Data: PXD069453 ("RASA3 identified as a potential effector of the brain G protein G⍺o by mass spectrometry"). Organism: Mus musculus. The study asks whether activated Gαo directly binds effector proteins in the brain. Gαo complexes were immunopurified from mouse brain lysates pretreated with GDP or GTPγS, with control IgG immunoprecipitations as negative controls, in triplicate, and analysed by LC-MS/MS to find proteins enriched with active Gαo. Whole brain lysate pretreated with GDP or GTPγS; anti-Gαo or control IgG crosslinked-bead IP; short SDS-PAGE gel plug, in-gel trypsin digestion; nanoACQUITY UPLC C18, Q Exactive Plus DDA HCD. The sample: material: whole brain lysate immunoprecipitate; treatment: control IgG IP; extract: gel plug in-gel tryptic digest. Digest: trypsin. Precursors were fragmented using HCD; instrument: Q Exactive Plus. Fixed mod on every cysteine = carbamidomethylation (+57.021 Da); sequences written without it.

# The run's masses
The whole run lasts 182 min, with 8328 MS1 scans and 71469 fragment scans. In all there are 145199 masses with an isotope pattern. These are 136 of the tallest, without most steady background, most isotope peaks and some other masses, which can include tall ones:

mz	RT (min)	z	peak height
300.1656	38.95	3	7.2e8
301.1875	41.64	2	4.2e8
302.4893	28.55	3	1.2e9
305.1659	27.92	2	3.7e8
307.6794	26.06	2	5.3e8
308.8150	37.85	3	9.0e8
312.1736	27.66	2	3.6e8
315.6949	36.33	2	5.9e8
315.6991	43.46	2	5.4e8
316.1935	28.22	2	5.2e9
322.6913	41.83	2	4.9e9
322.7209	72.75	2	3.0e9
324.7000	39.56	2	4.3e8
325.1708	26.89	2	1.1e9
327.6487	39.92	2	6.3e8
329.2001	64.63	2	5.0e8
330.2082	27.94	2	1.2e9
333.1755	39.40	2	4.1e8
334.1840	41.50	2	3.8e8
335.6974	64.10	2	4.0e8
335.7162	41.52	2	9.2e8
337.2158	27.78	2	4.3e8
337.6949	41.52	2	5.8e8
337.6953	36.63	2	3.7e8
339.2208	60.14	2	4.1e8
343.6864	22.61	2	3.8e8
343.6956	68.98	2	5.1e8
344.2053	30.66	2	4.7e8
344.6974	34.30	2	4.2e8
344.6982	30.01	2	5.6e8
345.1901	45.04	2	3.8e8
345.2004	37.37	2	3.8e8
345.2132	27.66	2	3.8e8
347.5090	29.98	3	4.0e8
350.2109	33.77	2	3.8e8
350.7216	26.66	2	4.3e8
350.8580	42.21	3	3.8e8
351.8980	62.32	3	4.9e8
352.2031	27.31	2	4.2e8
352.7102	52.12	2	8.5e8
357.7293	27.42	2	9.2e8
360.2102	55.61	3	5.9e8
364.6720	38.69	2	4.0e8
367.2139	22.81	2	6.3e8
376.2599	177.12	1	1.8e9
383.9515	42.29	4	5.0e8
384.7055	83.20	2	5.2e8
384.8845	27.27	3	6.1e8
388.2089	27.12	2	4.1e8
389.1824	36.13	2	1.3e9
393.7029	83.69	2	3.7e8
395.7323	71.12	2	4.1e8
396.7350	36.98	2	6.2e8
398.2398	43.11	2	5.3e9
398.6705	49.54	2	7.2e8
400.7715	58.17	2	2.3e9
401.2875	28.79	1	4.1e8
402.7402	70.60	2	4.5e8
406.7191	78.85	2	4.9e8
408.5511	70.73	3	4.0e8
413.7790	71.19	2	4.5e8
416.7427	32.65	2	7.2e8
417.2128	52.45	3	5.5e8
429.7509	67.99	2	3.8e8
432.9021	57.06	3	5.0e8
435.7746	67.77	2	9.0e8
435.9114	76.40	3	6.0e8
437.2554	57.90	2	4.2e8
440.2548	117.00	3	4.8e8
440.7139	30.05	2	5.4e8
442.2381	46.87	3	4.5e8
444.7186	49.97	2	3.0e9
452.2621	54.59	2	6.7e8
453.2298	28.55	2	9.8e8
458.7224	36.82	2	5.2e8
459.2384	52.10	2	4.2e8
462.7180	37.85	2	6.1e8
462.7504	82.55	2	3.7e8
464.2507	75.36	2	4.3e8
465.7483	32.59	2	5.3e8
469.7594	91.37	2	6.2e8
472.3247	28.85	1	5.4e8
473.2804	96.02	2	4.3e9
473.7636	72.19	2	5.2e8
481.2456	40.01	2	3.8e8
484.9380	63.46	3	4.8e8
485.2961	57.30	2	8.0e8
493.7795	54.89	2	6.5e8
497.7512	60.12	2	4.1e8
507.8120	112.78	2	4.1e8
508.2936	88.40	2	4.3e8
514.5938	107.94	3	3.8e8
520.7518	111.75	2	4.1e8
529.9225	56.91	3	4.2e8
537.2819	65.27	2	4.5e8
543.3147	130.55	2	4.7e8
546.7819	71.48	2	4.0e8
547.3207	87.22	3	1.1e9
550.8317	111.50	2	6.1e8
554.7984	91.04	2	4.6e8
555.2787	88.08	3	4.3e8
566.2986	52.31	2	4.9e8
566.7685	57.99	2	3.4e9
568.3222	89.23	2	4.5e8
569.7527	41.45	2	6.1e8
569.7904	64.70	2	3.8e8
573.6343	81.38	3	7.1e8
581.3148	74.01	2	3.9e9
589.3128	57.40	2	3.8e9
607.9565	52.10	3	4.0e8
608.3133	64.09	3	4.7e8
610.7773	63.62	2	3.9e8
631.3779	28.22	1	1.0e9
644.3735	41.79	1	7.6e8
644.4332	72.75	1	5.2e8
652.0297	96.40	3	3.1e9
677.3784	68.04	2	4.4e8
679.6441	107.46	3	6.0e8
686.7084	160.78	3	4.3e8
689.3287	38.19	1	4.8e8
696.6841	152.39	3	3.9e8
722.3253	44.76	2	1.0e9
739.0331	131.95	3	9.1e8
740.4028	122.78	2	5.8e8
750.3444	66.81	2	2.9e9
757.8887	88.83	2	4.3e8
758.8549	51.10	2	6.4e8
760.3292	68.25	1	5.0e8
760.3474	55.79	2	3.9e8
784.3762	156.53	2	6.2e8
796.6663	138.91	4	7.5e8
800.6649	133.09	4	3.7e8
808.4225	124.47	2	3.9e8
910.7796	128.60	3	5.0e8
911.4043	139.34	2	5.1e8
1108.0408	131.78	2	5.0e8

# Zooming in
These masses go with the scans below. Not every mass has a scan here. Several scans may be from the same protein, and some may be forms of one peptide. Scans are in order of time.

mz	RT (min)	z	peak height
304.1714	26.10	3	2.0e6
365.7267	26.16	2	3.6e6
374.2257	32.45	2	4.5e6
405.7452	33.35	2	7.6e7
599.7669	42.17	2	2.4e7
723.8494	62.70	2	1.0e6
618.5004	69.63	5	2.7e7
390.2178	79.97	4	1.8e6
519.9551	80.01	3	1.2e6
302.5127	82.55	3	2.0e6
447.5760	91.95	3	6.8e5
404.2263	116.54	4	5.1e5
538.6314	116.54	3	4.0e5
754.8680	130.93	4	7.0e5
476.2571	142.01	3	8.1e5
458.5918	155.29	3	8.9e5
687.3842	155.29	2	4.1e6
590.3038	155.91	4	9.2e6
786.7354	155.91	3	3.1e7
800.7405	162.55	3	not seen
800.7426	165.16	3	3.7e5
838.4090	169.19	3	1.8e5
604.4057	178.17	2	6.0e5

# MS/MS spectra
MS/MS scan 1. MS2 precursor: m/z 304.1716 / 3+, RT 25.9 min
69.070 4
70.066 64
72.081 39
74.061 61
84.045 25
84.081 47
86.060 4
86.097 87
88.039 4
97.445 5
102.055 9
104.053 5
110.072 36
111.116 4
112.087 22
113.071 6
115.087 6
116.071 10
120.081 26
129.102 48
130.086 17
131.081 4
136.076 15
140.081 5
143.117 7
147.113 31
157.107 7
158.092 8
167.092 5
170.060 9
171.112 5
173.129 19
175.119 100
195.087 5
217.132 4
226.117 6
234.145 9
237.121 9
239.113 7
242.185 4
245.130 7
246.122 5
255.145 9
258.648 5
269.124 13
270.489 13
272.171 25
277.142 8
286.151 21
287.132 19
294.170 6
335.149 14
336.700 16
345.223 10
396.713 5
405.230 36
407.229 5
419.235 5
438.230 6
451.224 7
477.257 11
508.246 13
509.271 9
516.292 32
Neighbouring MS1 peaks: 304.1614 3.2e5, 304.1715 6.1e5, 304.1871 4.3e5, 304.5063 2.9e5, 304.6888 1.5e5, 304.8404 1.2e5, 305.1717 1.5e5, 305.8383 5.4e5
Likeliest peptide: THRPFPR, probability 99%
From: Myotubularin-related protein 5 (Sbf1, Q6ZPE2)
Explained peaks: 175.119 (y1 +R), 272.171 (y2 +P), 419.235 (y3 +F), 516.292 (y4 +P), 258.648 (y4 2+), 336.700 (y5 2+ +R), 405.230 (y6 2+ +H), 270.489 (y6 3+), 239.113 (b2 +TH), 157.107 (y1-H2O), 158.092 (y1-NH3), 255.145 (y2-NH3), 396.713 (y6-NH3 2+), 74.061 (a1), 217.132 (internal-PF-CO), 245.130 (internal-PF), 70.066 (immonium P), 110.072 (immonium H), 112.087 (immonium R-NH3), 120.081 (immonium F)

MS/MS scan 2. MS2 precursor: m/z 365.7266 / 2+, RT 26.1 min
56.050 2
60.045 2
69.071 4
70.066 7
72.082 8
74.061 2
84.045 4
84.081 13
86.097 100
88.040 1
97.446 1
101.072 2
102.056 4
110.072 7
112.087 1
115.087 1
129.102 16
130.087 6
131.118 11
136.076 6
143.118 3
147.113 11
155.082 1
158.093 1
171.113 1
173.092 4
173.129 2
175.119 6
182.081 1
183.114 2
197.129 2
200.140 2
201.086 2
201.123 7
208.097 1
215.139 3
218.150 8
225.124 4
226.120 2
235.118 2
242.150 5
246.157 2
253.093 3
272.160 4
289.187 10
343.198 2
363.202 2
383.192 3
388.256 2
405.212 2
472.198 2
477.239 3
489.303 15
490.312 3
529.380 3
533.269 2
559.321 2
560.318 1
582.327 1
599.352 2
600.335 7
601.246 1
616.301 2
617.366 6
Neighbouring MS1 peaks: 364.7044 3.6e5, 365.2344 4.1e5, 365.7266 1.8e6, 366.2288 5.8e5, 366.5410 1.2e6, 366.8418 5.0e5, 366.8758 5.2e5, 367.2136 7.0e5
Likeliest peptide: IQTVAAK, probability 99%
From: Cullin-3 (Cul3, Q9JLV5)
Explained peaks: 147.113 (y1 +K), 218.150 (y2 +A), 289.187 (y3 +A), 388.256 (y4 +V), 489.303 (y5 +T), 617.366 (y6 +Q), 242.150 (b2 +IQ), 343.198 (b3 +T), 129.102 (y1-H2O), 130.087 (y1-NH3), 200.140 (y2-H2O), 201.123 (y2-NH3), 272.160 (y3-NH3), 599.352 (y6-H2O), 600.335 (y6-NH3), 225.124 (b2-NH3), 143.118 (internal-VA-CO), 171.113 (internal-VA), 72.082 (immonium V), 74.061 (immonium T), 84.045 (immonium Q-NH3), 84.081 (immonium K-NH3), 86.097 (immonium L/I), 101.072 (immonium Q)

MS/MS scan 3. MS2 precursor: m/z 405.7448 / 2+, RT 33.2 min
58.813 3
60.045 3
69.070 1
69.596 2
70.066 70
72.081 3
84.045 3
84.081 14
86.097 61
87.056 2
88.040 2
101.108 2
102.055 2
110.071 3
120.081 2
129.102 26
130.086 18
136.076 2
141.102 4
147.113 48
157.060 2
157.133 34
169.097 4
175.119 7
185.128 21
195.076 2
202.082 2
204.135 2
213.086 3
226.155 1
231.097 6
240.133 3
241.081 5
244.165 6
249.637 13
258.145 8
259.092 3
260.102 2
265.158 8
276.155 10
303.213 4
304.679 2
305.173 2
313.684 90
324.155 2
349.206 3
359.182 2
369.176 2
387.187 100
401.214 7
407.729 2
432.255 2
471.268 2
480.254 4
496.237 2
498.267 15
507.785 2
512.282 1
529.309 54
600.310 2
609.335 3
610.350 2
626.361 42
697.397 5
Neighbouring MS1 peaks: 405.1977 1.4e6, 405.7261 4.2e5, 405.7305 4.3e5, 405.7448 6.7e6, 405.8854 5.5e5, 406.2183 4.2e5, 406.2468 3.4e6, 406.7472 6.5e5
Likeliest peptide: IAKFFGK, probability 30%; other, probability 70%
Explained peaks: 147.113 (y1 +K), 204.135 (y2 +G), 498.267 (y4 +FF), 249.637 (y4 2+), 626.361 (y5 +K), 313.684 (y5 2+), 697.397 (y6 +A), 349.206 (y6 2+), 185.128 (b2 +IA), 129.102 (y1-H2O), 130.086 (y1-NH3), 480.254 (y4-H2O), 609.335 (y5-NH3), 305.173 (y5-NH3 2+), 157.133 (a2), 84.081 (immonium K-NH3), 86.097 (immonium L/I), 101.108 (immonium K), 120.081 (immonium F)

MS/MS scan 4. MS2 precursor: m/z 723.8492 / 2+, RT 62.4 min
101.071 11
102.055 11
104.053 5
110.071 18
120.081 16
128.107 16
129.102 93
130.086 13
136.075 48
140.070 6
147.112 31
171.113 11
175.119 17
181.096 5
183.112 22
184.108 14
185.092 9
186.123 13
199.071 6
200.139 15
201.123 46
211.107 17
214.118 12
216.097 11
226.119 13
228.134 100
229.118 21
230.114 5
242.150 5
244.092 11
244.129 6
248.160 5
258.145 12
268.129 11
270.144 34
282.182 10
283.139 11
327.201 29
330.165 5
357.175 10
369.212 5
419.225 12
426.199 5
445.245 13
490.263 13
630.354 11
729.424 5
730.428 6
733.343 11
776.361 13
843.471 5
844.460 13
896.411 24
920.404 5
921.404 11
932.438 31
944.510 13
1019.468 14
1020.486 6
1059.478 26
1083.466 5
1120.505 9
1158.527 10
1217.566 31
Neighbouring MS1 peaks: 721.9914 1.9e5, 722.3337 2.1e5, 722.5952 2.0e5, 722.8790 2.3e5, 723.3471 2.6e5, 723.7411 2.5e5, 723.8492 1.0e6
Likeliest peptide: QTPTSPCQQLMR, probability 90%
From: Rho GTPase-activating protein 39 (Arhgap39, P59281)
Explained peaks: 175.119 (y1 +R), 932.438 (y7), 1019.468 (y8 +S), 1120.505 (y9 +T), 1217.566 (y10 +P), 230.114 (b2 +QT), 101.071 (a1), 104.053 (immonium M)

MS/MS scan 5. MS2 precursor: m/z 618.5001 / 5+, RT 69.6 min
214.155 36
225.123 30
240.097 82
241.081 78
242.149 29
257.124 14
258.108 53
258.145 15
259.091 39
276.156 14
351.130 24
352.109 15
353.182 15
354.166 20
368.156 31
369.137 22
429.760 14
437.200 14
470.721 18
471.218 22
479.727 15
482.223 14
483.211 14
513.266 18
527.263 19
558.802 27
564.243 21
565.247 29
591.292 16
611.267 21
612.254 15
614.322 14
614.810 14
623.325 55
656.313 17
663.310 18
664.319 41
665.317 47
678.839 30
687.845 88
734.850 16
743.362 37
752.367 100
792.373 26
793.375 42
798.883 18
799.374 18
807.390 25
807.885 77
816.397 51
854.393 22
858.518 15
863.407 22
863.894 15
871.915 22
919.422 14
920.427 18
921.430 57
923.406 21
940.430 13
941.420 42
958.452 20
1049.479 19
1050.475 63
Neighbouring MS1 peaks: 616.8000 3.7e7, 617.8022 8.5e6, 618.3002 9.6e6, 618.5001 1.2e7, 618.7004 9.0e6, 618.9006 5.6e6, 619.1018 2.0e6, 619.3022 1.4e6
Likeliest peptide: no confident match

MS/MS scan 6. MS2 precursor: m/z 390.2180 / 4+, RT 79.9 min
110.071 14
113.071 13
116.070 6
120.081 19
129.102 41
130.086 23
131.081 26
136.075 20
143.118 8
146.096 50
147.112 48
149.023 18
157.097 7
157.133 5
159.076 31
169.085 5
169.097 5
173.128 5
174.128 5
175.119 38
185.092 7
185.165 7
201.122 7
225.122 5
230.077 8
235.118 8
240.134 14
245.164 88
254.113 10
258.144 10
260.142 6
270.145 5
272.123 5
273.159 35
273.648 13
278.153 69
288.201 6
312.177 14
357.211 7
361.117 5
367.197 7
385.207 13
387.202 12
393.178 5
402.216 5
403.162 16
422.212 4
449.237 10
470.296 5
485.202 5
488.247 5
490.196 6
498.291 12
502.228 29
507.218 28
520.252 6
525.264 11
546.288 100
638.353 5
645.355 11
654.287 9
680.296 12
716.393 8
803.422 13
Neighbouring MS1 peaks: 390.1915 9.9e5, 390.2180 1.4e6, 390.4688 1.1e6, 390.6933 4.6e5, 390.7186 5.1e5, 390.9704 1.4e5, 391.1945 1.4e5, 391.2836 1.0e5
Likeliest peptide: GTPSSLLVSAVPHHR, probability 99%
From: Myotubularin-related protein 5 (Sbf1, Q6ZPE2)
Explained peaks: 175.119 (y1 +R), 312.177 (y2 +H), 449.237 (y3 +H), 225.122 (y3 2+), 546.288 (y4 +P), 273.648 (y4 2+), 645.355 (y5 +V), 716.393 (y6 +A), 803.422 (y7 +S), 402.216 (y7 2+), 159.076 (b2 +GT), 525.264 (b6-H2O), 638.353 (b7-H2O), 131.081 (a2), 240.134 (internal-VSA-H2O), 254.113 (internal-PSS-H2O), 258.144 (internal-VSA), 272.123 (internal-PSS), 357.211 (internal-VSAV), 385.207 (internal-PSSL), 498.291 (internal-PSSLL), 110.071 (immonium H)

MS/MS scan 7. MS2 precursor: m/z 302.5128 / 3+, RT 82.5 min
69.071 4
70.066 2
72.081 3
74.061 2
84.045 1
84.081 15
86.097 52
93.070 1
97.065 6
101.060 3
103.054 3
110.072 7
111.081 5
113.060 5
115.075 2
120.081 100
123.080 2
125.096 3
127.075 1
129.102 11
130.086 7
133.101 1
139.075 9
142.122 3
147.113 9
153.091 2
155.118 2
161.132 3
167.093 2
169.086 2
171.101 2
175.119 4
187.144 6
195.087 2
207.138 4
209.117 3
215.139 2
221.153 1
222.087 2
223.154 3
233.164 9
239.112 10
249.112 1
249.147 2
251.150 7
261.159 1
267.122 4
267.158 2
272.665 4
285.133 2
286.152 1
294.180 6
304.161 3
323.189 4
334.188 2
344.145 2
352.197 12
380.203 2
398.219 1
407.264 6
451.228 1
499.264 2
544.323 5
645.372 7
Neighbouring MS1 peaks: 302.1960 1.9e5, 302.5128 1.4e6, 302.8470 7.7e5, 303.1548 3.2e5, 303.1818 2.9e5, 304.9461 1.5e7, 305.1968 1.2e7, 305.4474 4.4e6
Likeliest peptide: FITHLFK, probability 99%
From: Vacuolar protein sorting-associated protein 53 homolog (Vps53, Q8CCB4)
Explained peaks: 147.113 (y1 +K), 74.061 (y1 2+), 294.180 (y2 +F), 407.264 (y3 +L), 544.323 (y4 +H), 272.665 (y4 2+), 645.372 (y5 +T), 323.189 (y5 2+), 261.159 (b2 +FI), 499.264 (b4 +TH), 129.102 (y1-H2O), 130.086 (y1-NH3), 233.164 (a2), 187.144 (internal-IT-CO), 215.139 (internal-IT), 223.154 (internal-HL-CO), 239.112 (internal-TH), 251.150 (internal-HL), 334.188 (internal-ITH-H2O), 352.197 (internal-ITH), 398.219 (internal-HLF), 84.081 (immonium K-NH3), 86.097 (immonium L/I), 110.072 (immonium H), 120.081 (immonium F)

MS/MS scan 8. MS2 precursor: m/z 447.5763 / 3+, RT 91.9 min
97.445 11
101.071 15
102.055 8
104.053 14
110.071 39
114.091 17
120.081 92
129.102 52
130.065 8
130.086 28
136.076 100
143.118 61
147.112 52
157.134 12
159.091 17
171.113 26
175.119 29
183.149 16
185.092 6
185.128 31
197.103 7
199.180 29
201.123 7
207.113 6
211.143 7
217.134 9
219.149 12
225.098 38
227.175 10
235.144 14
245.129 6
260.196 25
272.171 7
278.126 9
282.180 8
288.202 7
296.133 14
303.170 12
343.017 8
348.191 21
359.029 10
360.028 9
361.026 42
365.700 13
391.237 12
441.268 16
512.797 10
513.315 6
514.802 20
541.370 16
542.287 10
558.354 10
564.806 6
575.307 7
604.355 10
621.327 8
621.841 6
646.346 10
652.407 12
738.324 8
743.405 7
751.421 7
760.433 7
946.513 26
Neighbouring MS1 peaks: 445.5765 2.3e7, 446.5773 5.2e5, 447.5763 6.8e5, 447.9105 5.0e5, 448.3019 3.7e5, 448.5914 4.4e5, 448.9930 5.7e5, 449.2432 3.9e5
Likeliest peptide: VASHWQQLMLK, probability 99%
From: Triple functional domain protein (Trio, Q0KL02)
Explained peaks: 147.112 (y1 +K), 260.196 (y2 +L), 391.237 (y3 +M), 760.433 (y6 +QQL), 946.513 (y7 +W), 542.287 (y8 2+ +H), 621.327 (y10 2+ +AS), 171.113 (b2 +VA), 129.102 (y1-H2O), 130.086 (y1-NH3), 743.405 (y6-NH3), 143.118 (a2), 278.126 (internal-ASH-H2O), 296.133 (internal-ASH), 101.071 (immonium Q), 104.053 (immonium M), 110.071 (immonium H), 159.091 (immonium W)

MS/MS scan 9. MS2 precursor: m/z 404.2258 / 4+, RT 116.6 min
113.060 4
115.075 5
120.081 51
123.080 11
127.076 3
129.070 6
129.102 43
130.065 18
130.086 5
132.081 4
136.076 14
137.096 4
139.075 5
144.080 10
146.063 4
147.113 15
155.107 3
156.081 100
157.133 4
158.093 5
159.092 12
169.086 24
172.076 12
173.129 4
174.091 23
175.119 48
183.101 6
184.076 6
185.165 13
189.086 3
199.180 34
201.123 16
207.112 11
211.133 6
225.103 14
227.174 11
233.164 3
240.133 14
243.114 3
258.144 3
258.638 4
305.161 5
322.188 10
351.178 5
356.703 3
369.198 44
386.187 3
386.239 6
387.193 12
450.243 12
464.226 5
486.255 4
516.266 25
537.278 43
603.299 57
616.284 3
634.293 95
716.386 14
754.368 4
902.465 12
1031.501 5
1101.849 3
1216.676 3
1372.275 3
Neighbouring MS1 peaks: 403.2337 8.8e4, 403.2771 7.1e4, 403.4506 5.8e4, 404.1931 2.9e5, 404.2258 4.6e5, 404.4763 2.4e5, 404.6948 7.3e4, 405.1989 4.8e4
Likeliest peptide: LLVEKEWLSFGHR, probability 99%
From: Myotubularin-related protein 5 (Sbf1, Q6ZPE2)
Explained peaks: 175.119 (y1 +R), 369.198 (y3 +GH), 516.266 (y4 +F), 258.638 (y4 2+), 603.299 (y5 +S), 716.386 (y6 +L), 902.465 (y7 +W), 1031.501 (y8 +E), 227.174 (b2 +LL), 158.093 (y1-NH3), 199.180 (a2), 486.255 (internal-VEKE), 120.081 (immonium F), 159.092 (immonium W)

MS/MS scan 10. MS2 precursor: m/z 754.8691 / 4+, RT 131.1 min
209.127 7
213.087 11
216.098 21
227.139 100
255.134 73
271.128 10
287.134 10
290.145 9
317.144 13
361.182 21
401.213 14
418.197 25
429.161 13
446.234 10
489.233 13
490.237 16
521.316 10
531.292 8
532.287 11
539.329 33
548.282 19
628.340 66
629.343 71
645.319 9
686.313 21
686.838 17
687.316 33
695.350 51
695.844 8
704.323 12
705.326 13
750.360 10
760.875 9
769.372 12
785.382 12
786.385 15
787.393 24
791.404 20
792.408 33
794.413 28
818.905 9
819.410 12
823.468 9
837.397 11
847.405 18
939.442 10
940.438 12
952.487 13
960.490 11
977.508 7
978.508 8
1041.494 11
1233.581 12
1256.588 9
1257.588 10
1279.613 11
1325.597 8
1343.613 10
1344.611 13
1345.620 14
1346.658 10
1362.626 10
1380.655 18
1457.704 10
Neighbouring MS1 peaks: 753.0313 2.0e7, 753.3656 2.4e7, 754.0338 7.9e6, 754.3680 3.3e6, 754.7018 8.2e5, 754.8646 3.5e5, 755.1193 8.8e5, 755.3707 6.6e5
Likeliest peptide: RPSGSQHSPNLQTFVPDTDGTVFFPER, probability 90%
From: Rho GTPase-activating protein 39 (Arhgap39, P59281)
Explained peaks: 401.213 (y3 +PER), 548.282 (y4 +F), 695.350 (y5 +F), 794.413 (y6 +V), 952.487 (y8 +GT), 1380.655 (y12), 750.360 (b7), 837.397 (b8 +S), 645.319 (b12 2+), 695.844 (b13 2+ +T), 769.372 (b14 2+ +F), 818.905 (b15 2+ +V), 287.134 (y2-NH3), 1362.626 (y12-H2O), 1257.588 (y22-H2O 2+), 686.838 (b13-H2O 2+), 760.875 (b14-NH3 2+), 429.161 (internal-PDTD), 819.410 (b15 2+ isotope)

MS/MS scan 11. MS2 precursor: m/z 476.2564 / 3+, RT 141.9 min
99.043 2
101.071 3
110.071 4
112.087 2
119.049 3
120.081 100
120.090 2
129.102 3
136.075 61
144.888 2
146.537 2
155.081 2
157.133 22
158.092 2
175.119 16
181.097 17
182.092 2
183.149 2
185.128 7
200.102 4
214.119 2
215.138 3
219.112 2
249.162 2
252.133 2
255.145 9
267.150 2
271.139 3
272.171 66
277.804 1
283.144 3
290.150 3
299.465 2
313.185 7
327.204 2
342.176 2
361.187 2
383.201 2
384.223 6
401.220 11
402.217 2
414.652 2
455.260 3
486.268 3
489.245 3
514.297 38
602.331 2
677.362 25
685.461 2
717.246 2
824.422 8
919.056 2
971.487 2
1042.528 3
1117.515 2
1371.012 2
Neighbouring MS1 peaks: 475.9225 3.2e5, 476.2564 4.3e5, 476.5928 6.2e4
Likeliest peptide: VNGRPLEM[Oxidation]IEPR, probability 65%; other, probability 35%
From: Small ribosomal subunit protein uS9 (Rps16, P14131), if the peptide is right
Explained peaks: 175.119 (y1 +R), 272.171 (y2 +P), 514.297 (y4 +IE), 214.119 (b2 +VN), 271.139 (b3 +G), 158.092 (y1-NH3), 255.145 (y2-NH3), 383.201 (y3-H2O), 112.087 (immonium R-NH3)

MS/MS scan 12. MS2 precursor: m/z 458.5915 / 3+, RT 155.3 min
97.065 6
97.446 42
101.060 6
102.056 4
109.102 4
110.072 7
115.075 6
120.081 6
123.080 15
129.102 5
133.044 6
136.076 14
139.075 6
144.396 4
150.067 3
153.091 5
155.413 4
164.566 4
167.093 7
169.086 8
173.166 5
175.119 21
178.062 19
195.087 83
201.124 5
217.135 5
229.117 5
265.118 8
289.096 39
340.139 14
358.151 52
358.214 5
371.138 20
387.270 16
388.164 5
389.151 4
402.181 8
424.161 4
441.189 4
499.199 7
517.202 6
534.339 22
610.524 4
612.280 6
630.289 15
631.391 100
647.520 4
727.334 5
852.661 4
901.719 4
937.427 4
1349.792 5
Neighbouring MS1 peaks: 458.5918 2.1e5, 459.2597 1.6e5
Likeliest peptide: EVCQLLPFLVR, probability 99%
From: Neurochondrin (Ncdn, Q9Z0E0)
Explained peaks: 175.119 (y1 +R), 387.270 (y3 +LV), 534.339 (y4 +F), 631.391 (y5 +P), 229.117 (b2 +EV), 389.151 (b3 +C), 517.202 (b4 +Q), 630.289 (b5 +L), 371.138 (b3-H2O), 499.199 (b4-H2O), 612.280 (b5-H2O), 102.056 (a1), 201.124 (a2), 358.214 (internal-LPF), 388.164 (internal-VCQ), 402.181 (internal-CQL), 120.081 (immonium F), 133.044 (immonium C(cam))

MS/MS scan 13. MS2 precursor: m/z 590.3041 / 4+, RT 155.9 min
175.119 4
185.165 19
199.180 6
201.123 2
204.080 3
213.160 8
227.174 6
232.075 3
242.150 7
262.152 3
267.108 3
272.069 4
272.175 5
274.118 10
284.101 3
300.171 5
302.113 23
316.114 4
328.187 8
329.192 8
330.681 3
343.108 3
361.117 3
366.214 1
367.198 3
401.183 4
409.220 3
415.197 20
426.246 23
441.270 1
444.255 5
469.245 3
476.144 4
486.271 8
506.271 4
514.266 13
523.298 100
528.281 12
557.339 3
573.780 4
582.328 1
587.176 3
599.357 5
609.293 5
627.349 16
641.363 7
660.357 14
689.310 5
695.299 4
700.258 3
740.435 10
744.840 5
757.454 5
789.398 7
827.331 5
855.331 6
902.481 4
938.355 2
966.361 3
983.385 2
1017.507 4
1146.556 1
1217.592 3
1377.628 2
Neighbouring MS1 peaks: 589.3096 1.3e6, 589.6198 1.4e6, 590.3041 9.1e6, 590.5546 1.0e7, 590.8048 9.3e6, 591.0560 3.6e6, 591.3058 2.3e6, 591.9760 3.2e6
Likeliest peptide: LVDWIILQCAEDIEHPPPGR, probability 99%
From: Transgelin-3 (Tagln3, Q9R1Q8)
Explained peaks: 175.119 (y1 +R), 329.192 (y3 +PG), 426.246 (y4 +P), 523.298 (y5 +P), 262.152 (y5 2+), 660.357 (y6 +H), 330.681 (y6 2+), 789.398 (y7 +E), 902.481 (y8 +I), 1017.507 (y9 +D), 1146.556 (y10 +E), 573.780 (y10 2+), 1217.592 (y11 +A), 609.293 (y11 2+), 1377.628 (y12 +C), 689.310 (y12 2+), 213.160 (b2 +LV), 328.187 (b3 +D), 514.266 (b4 +W), 627.349 (b5 +I), 740.435 (b6 +I), 409.220 (y4-NH3), 506.271 (y5-NH3), 744.840 (y13-NH3 2+), 185.165 (a2), 486.271 (a4), 599.357 (a5), 199.180 (internal-II-CO), 204.080 (internal-CA-CO), 227.174 (internal-II), 232.075 (internal-CA), 242.150 (internal-LQ), 267.108 (internal-EH), 272.175 (internal-WI-CO), 274.118 (internal-DW-CO), 300.171 (internal-WI), 302.113 (internal-DW), 316.114 (internal-AED), 343.108 (internal-CAE-H2O), 361.117 (internal-CAE), 401.183 (internal-VDW), 415.197 (internal-DWI), 476.144 (internal-CAED), 528.281 (internal-DWII)

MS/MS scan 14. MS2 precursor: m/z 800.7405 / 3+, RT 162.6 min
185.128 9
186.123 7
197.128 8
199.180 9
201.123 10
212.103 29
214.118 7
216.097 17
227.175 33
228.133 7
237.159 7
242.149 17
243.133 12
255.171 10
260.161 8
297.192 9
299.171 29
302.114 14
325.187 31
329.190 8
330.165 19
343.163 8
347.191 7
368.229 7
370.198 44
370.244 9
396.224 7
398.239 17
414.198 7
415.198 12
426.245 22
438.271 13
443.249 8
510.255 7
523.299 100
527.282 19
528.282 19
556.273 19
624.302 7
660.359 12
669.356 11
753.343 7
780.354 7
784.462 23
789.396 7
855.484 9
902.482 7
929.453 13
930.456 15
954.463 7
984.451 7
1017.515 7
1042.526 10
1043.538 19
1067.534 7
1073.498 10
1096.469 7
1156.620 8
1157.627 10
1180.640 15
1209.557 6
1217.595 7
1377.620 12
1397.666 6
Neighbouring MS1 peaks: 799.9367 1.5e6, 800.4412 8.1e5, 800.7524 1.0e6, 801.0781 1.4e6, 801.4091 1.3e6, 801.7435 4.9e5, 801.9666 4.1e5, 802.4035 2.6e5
Compared with scan 13, the neutral mass is about 42.01 Da heavier. Recurring here: that scan's y4, y5, y6, y7, y8, y9, y11 and y12. Moved by the same mass: scan 13's b2 to 255.171, b3 to 370.198, b4 to 556.273, b5 to 669.356.
Likeliest peptide: [Acetyl]-LVDWIILQCAEDIEHPPPGR, probability 90%
From: Transgelin-3 (Tagln3, Q9R1Q8)
Explained peaks: 329.190 (y3 +PGR), 426.245 (y4 +P), 523.299 (y5 +P), 660.359 (y6 +H), 789.396 (y7 +E), 902.482 (y8 +I), 1017.515 (y9 +D), 1217.595 (y11 +AE), 1377.620 (y12 +C), 753.343 (y13 2+ +Q), 255.171 (b2 +[Acetyl]-LV), 370.198 (b3 +D), 556.273 (b4 +W), 669.356 (b5 +I), 237.159 (b2-H2O), 930.456 (b15-H2O 2+), 227.175 (a2), 528.282 (a4), 415.198 (internal-DWI)

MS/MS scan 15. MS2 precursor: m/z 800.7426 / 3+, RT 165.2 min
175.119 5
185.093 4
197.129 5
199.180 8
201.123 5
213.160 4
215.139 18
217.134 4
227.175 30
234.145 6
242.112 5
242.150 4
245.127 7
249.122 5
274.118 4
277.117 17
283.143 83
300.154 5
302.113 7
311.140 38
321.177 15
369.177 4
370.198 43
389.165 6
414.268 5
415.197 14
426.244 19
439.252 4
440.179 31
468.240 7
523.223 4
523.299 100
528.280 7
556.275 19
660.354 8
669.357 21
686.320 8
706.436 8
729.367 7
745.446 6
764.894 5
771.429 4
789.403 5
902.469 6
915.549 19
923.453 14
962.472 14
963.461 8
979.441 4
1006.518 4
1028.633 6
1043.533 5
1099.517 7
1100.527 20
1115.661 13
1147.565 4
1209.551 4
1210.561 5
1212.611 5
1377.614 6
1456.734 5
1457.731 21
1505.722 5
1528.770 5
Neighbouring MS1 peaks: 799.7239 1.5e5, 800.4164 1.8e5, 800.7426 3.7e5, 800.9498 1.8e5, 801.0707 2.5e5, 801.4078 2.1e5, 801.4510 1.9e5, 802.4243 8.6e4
The same precursor as scan 14, but 3 min later. Shared peaks include that scan's b4, b5, y4, y5, y6, y7, y8 and y12.
Likeliest peptide: [Acetyl]-LVDWIILQCAEDIEHPPPGR, probability 85%; other, probability 15%
From: Transgelin-3 (Tagln3, Q9R1Q8)
Explained peaks: 175.119 (y1 +R), 426.244 (y4 +PPG), 523.299 (y5 +P), 660.354 (y6 +H), 789.403 (y7 +E), 902.469 (y8 +I), 1377.614 (y12), 370.198 (b3 +[Acetyl]-LVD), 556.275 (b4 +W), 669.357 (b5 +I), 227.175 (a2), 528.280 (a4), 415.197 (internal-DWI)

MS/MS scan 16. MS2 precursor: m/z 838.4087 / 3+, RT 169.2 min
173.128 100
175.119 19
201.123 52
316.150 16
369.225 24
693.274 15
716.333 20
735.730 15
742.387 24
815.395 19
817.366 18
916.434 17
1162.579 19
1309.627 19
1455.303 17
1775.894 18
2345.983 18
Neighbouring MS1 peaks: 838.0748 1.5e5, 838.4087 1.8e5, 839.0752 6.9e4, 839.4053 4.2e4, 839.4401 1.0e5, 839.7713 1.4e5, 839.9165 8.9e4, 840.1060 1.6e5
Likeliest peptide: SLDADYAPLQQFFVVMEHCLK selected as M+2, probability 90%
From: RUN and FYVE domain-containing protein 1 (Rufy1, Q8BIJ7)
Explained peaks: 817.366 (y6), 916.434 (y7 +V), 1162.579 (y9 +FV), 1309.627 (y10 +F), 1775.894 (y14), 201.123 (b2 +SL), 316.150 (b3 +D), 173.128 (a2)

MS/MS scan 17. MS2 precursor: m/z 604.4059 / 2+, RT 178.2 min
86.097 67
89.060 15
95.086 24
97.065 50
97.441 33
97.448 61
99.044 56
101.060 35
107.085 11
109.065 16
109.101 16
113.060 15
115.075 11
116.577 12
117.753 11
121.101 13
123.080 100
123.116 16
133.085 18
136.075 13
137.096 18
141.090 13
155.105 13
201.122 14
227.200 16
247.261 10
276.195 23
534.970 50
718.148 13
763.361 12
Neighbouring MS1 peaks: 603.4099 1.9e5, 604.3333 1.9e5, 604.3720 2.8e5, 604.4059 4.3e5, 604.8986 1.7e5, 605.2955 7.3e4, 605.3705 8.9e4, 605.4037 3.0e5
Likeliest peptide: no peptide assigned

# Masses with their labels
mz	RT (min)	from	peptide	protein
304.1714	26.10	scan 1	THRPFPR	Sbf1
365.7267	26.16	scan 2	IQTVAAK	Cul3
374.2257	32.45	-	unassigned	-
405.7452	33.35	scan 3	IAKFFGK (only a guess)	-
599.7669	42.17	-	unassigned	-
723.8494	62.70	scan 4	QTPTSPCQQLMR	Arhgap39
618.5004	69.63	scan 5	unassigned	-
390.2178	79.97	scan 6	GTPSSLLVSAVPHHR	Sbf1
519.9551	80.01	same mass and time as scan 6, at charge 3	GTPSSLLVSAVPHHR	Sbf1
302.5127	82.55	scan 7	FITHLFK	Vps53
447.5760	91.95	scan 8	VASHWQQLMLK	Trio
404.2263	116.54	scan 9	LLVEKEWLSFGHR	Sbf1
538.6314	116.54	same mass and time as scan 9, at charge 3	LLVEKEWLSFGHR	Sbf1
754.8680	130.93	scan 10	RPSGSQHSPNLQTFVPDTDGTVFFPER	Arhgap39
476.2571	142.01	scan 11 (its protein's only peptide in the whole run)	VNGRPLEM[Oxidation]IEPR (uncertain)	Rps16, if the peptide is right (rests on one peptide)
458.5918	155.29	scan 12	EVCQLLPFLVR	Ncdn
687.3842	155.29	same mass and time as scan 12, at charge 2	EVCQLLPFLVR	Ncdn
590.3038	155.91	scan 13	LVDWIILQCAEDIEHPPPGR	Tagln3
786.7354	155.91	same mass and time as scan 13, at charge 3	LVDWIILQCAEDIEHPPPGR	Tagln3
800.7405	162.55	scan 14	[Acetyl]-LVDWIILQCAEDIEHPPPGR	Tagln3
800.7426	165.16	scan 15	[Acetyl]-LVDWIILQCAEDIEHPPPGR	Tagln3
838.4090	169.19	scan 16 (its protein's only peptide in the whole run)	SLDADYAPLQQFFVVMEHCLK selected as M+2	Rufy1 (rests on one peptide)
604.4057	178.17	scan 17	unassigned	-

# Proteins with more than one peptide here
- Scans 1, 6 and 9: 3 peptides of Myotubularin-related protein 5 (Sbf1, Q6ZPE2). These scans cover residues 501-507, 1451-1463 and 1692-1706 of its 1867 residues.
- Scans 4 and 10: 2 peptides of Rho GTPase-activating protein 39 (Arhgap39, P59281). These scans cover residues 240-266 and 358-369 of its 1107 residues.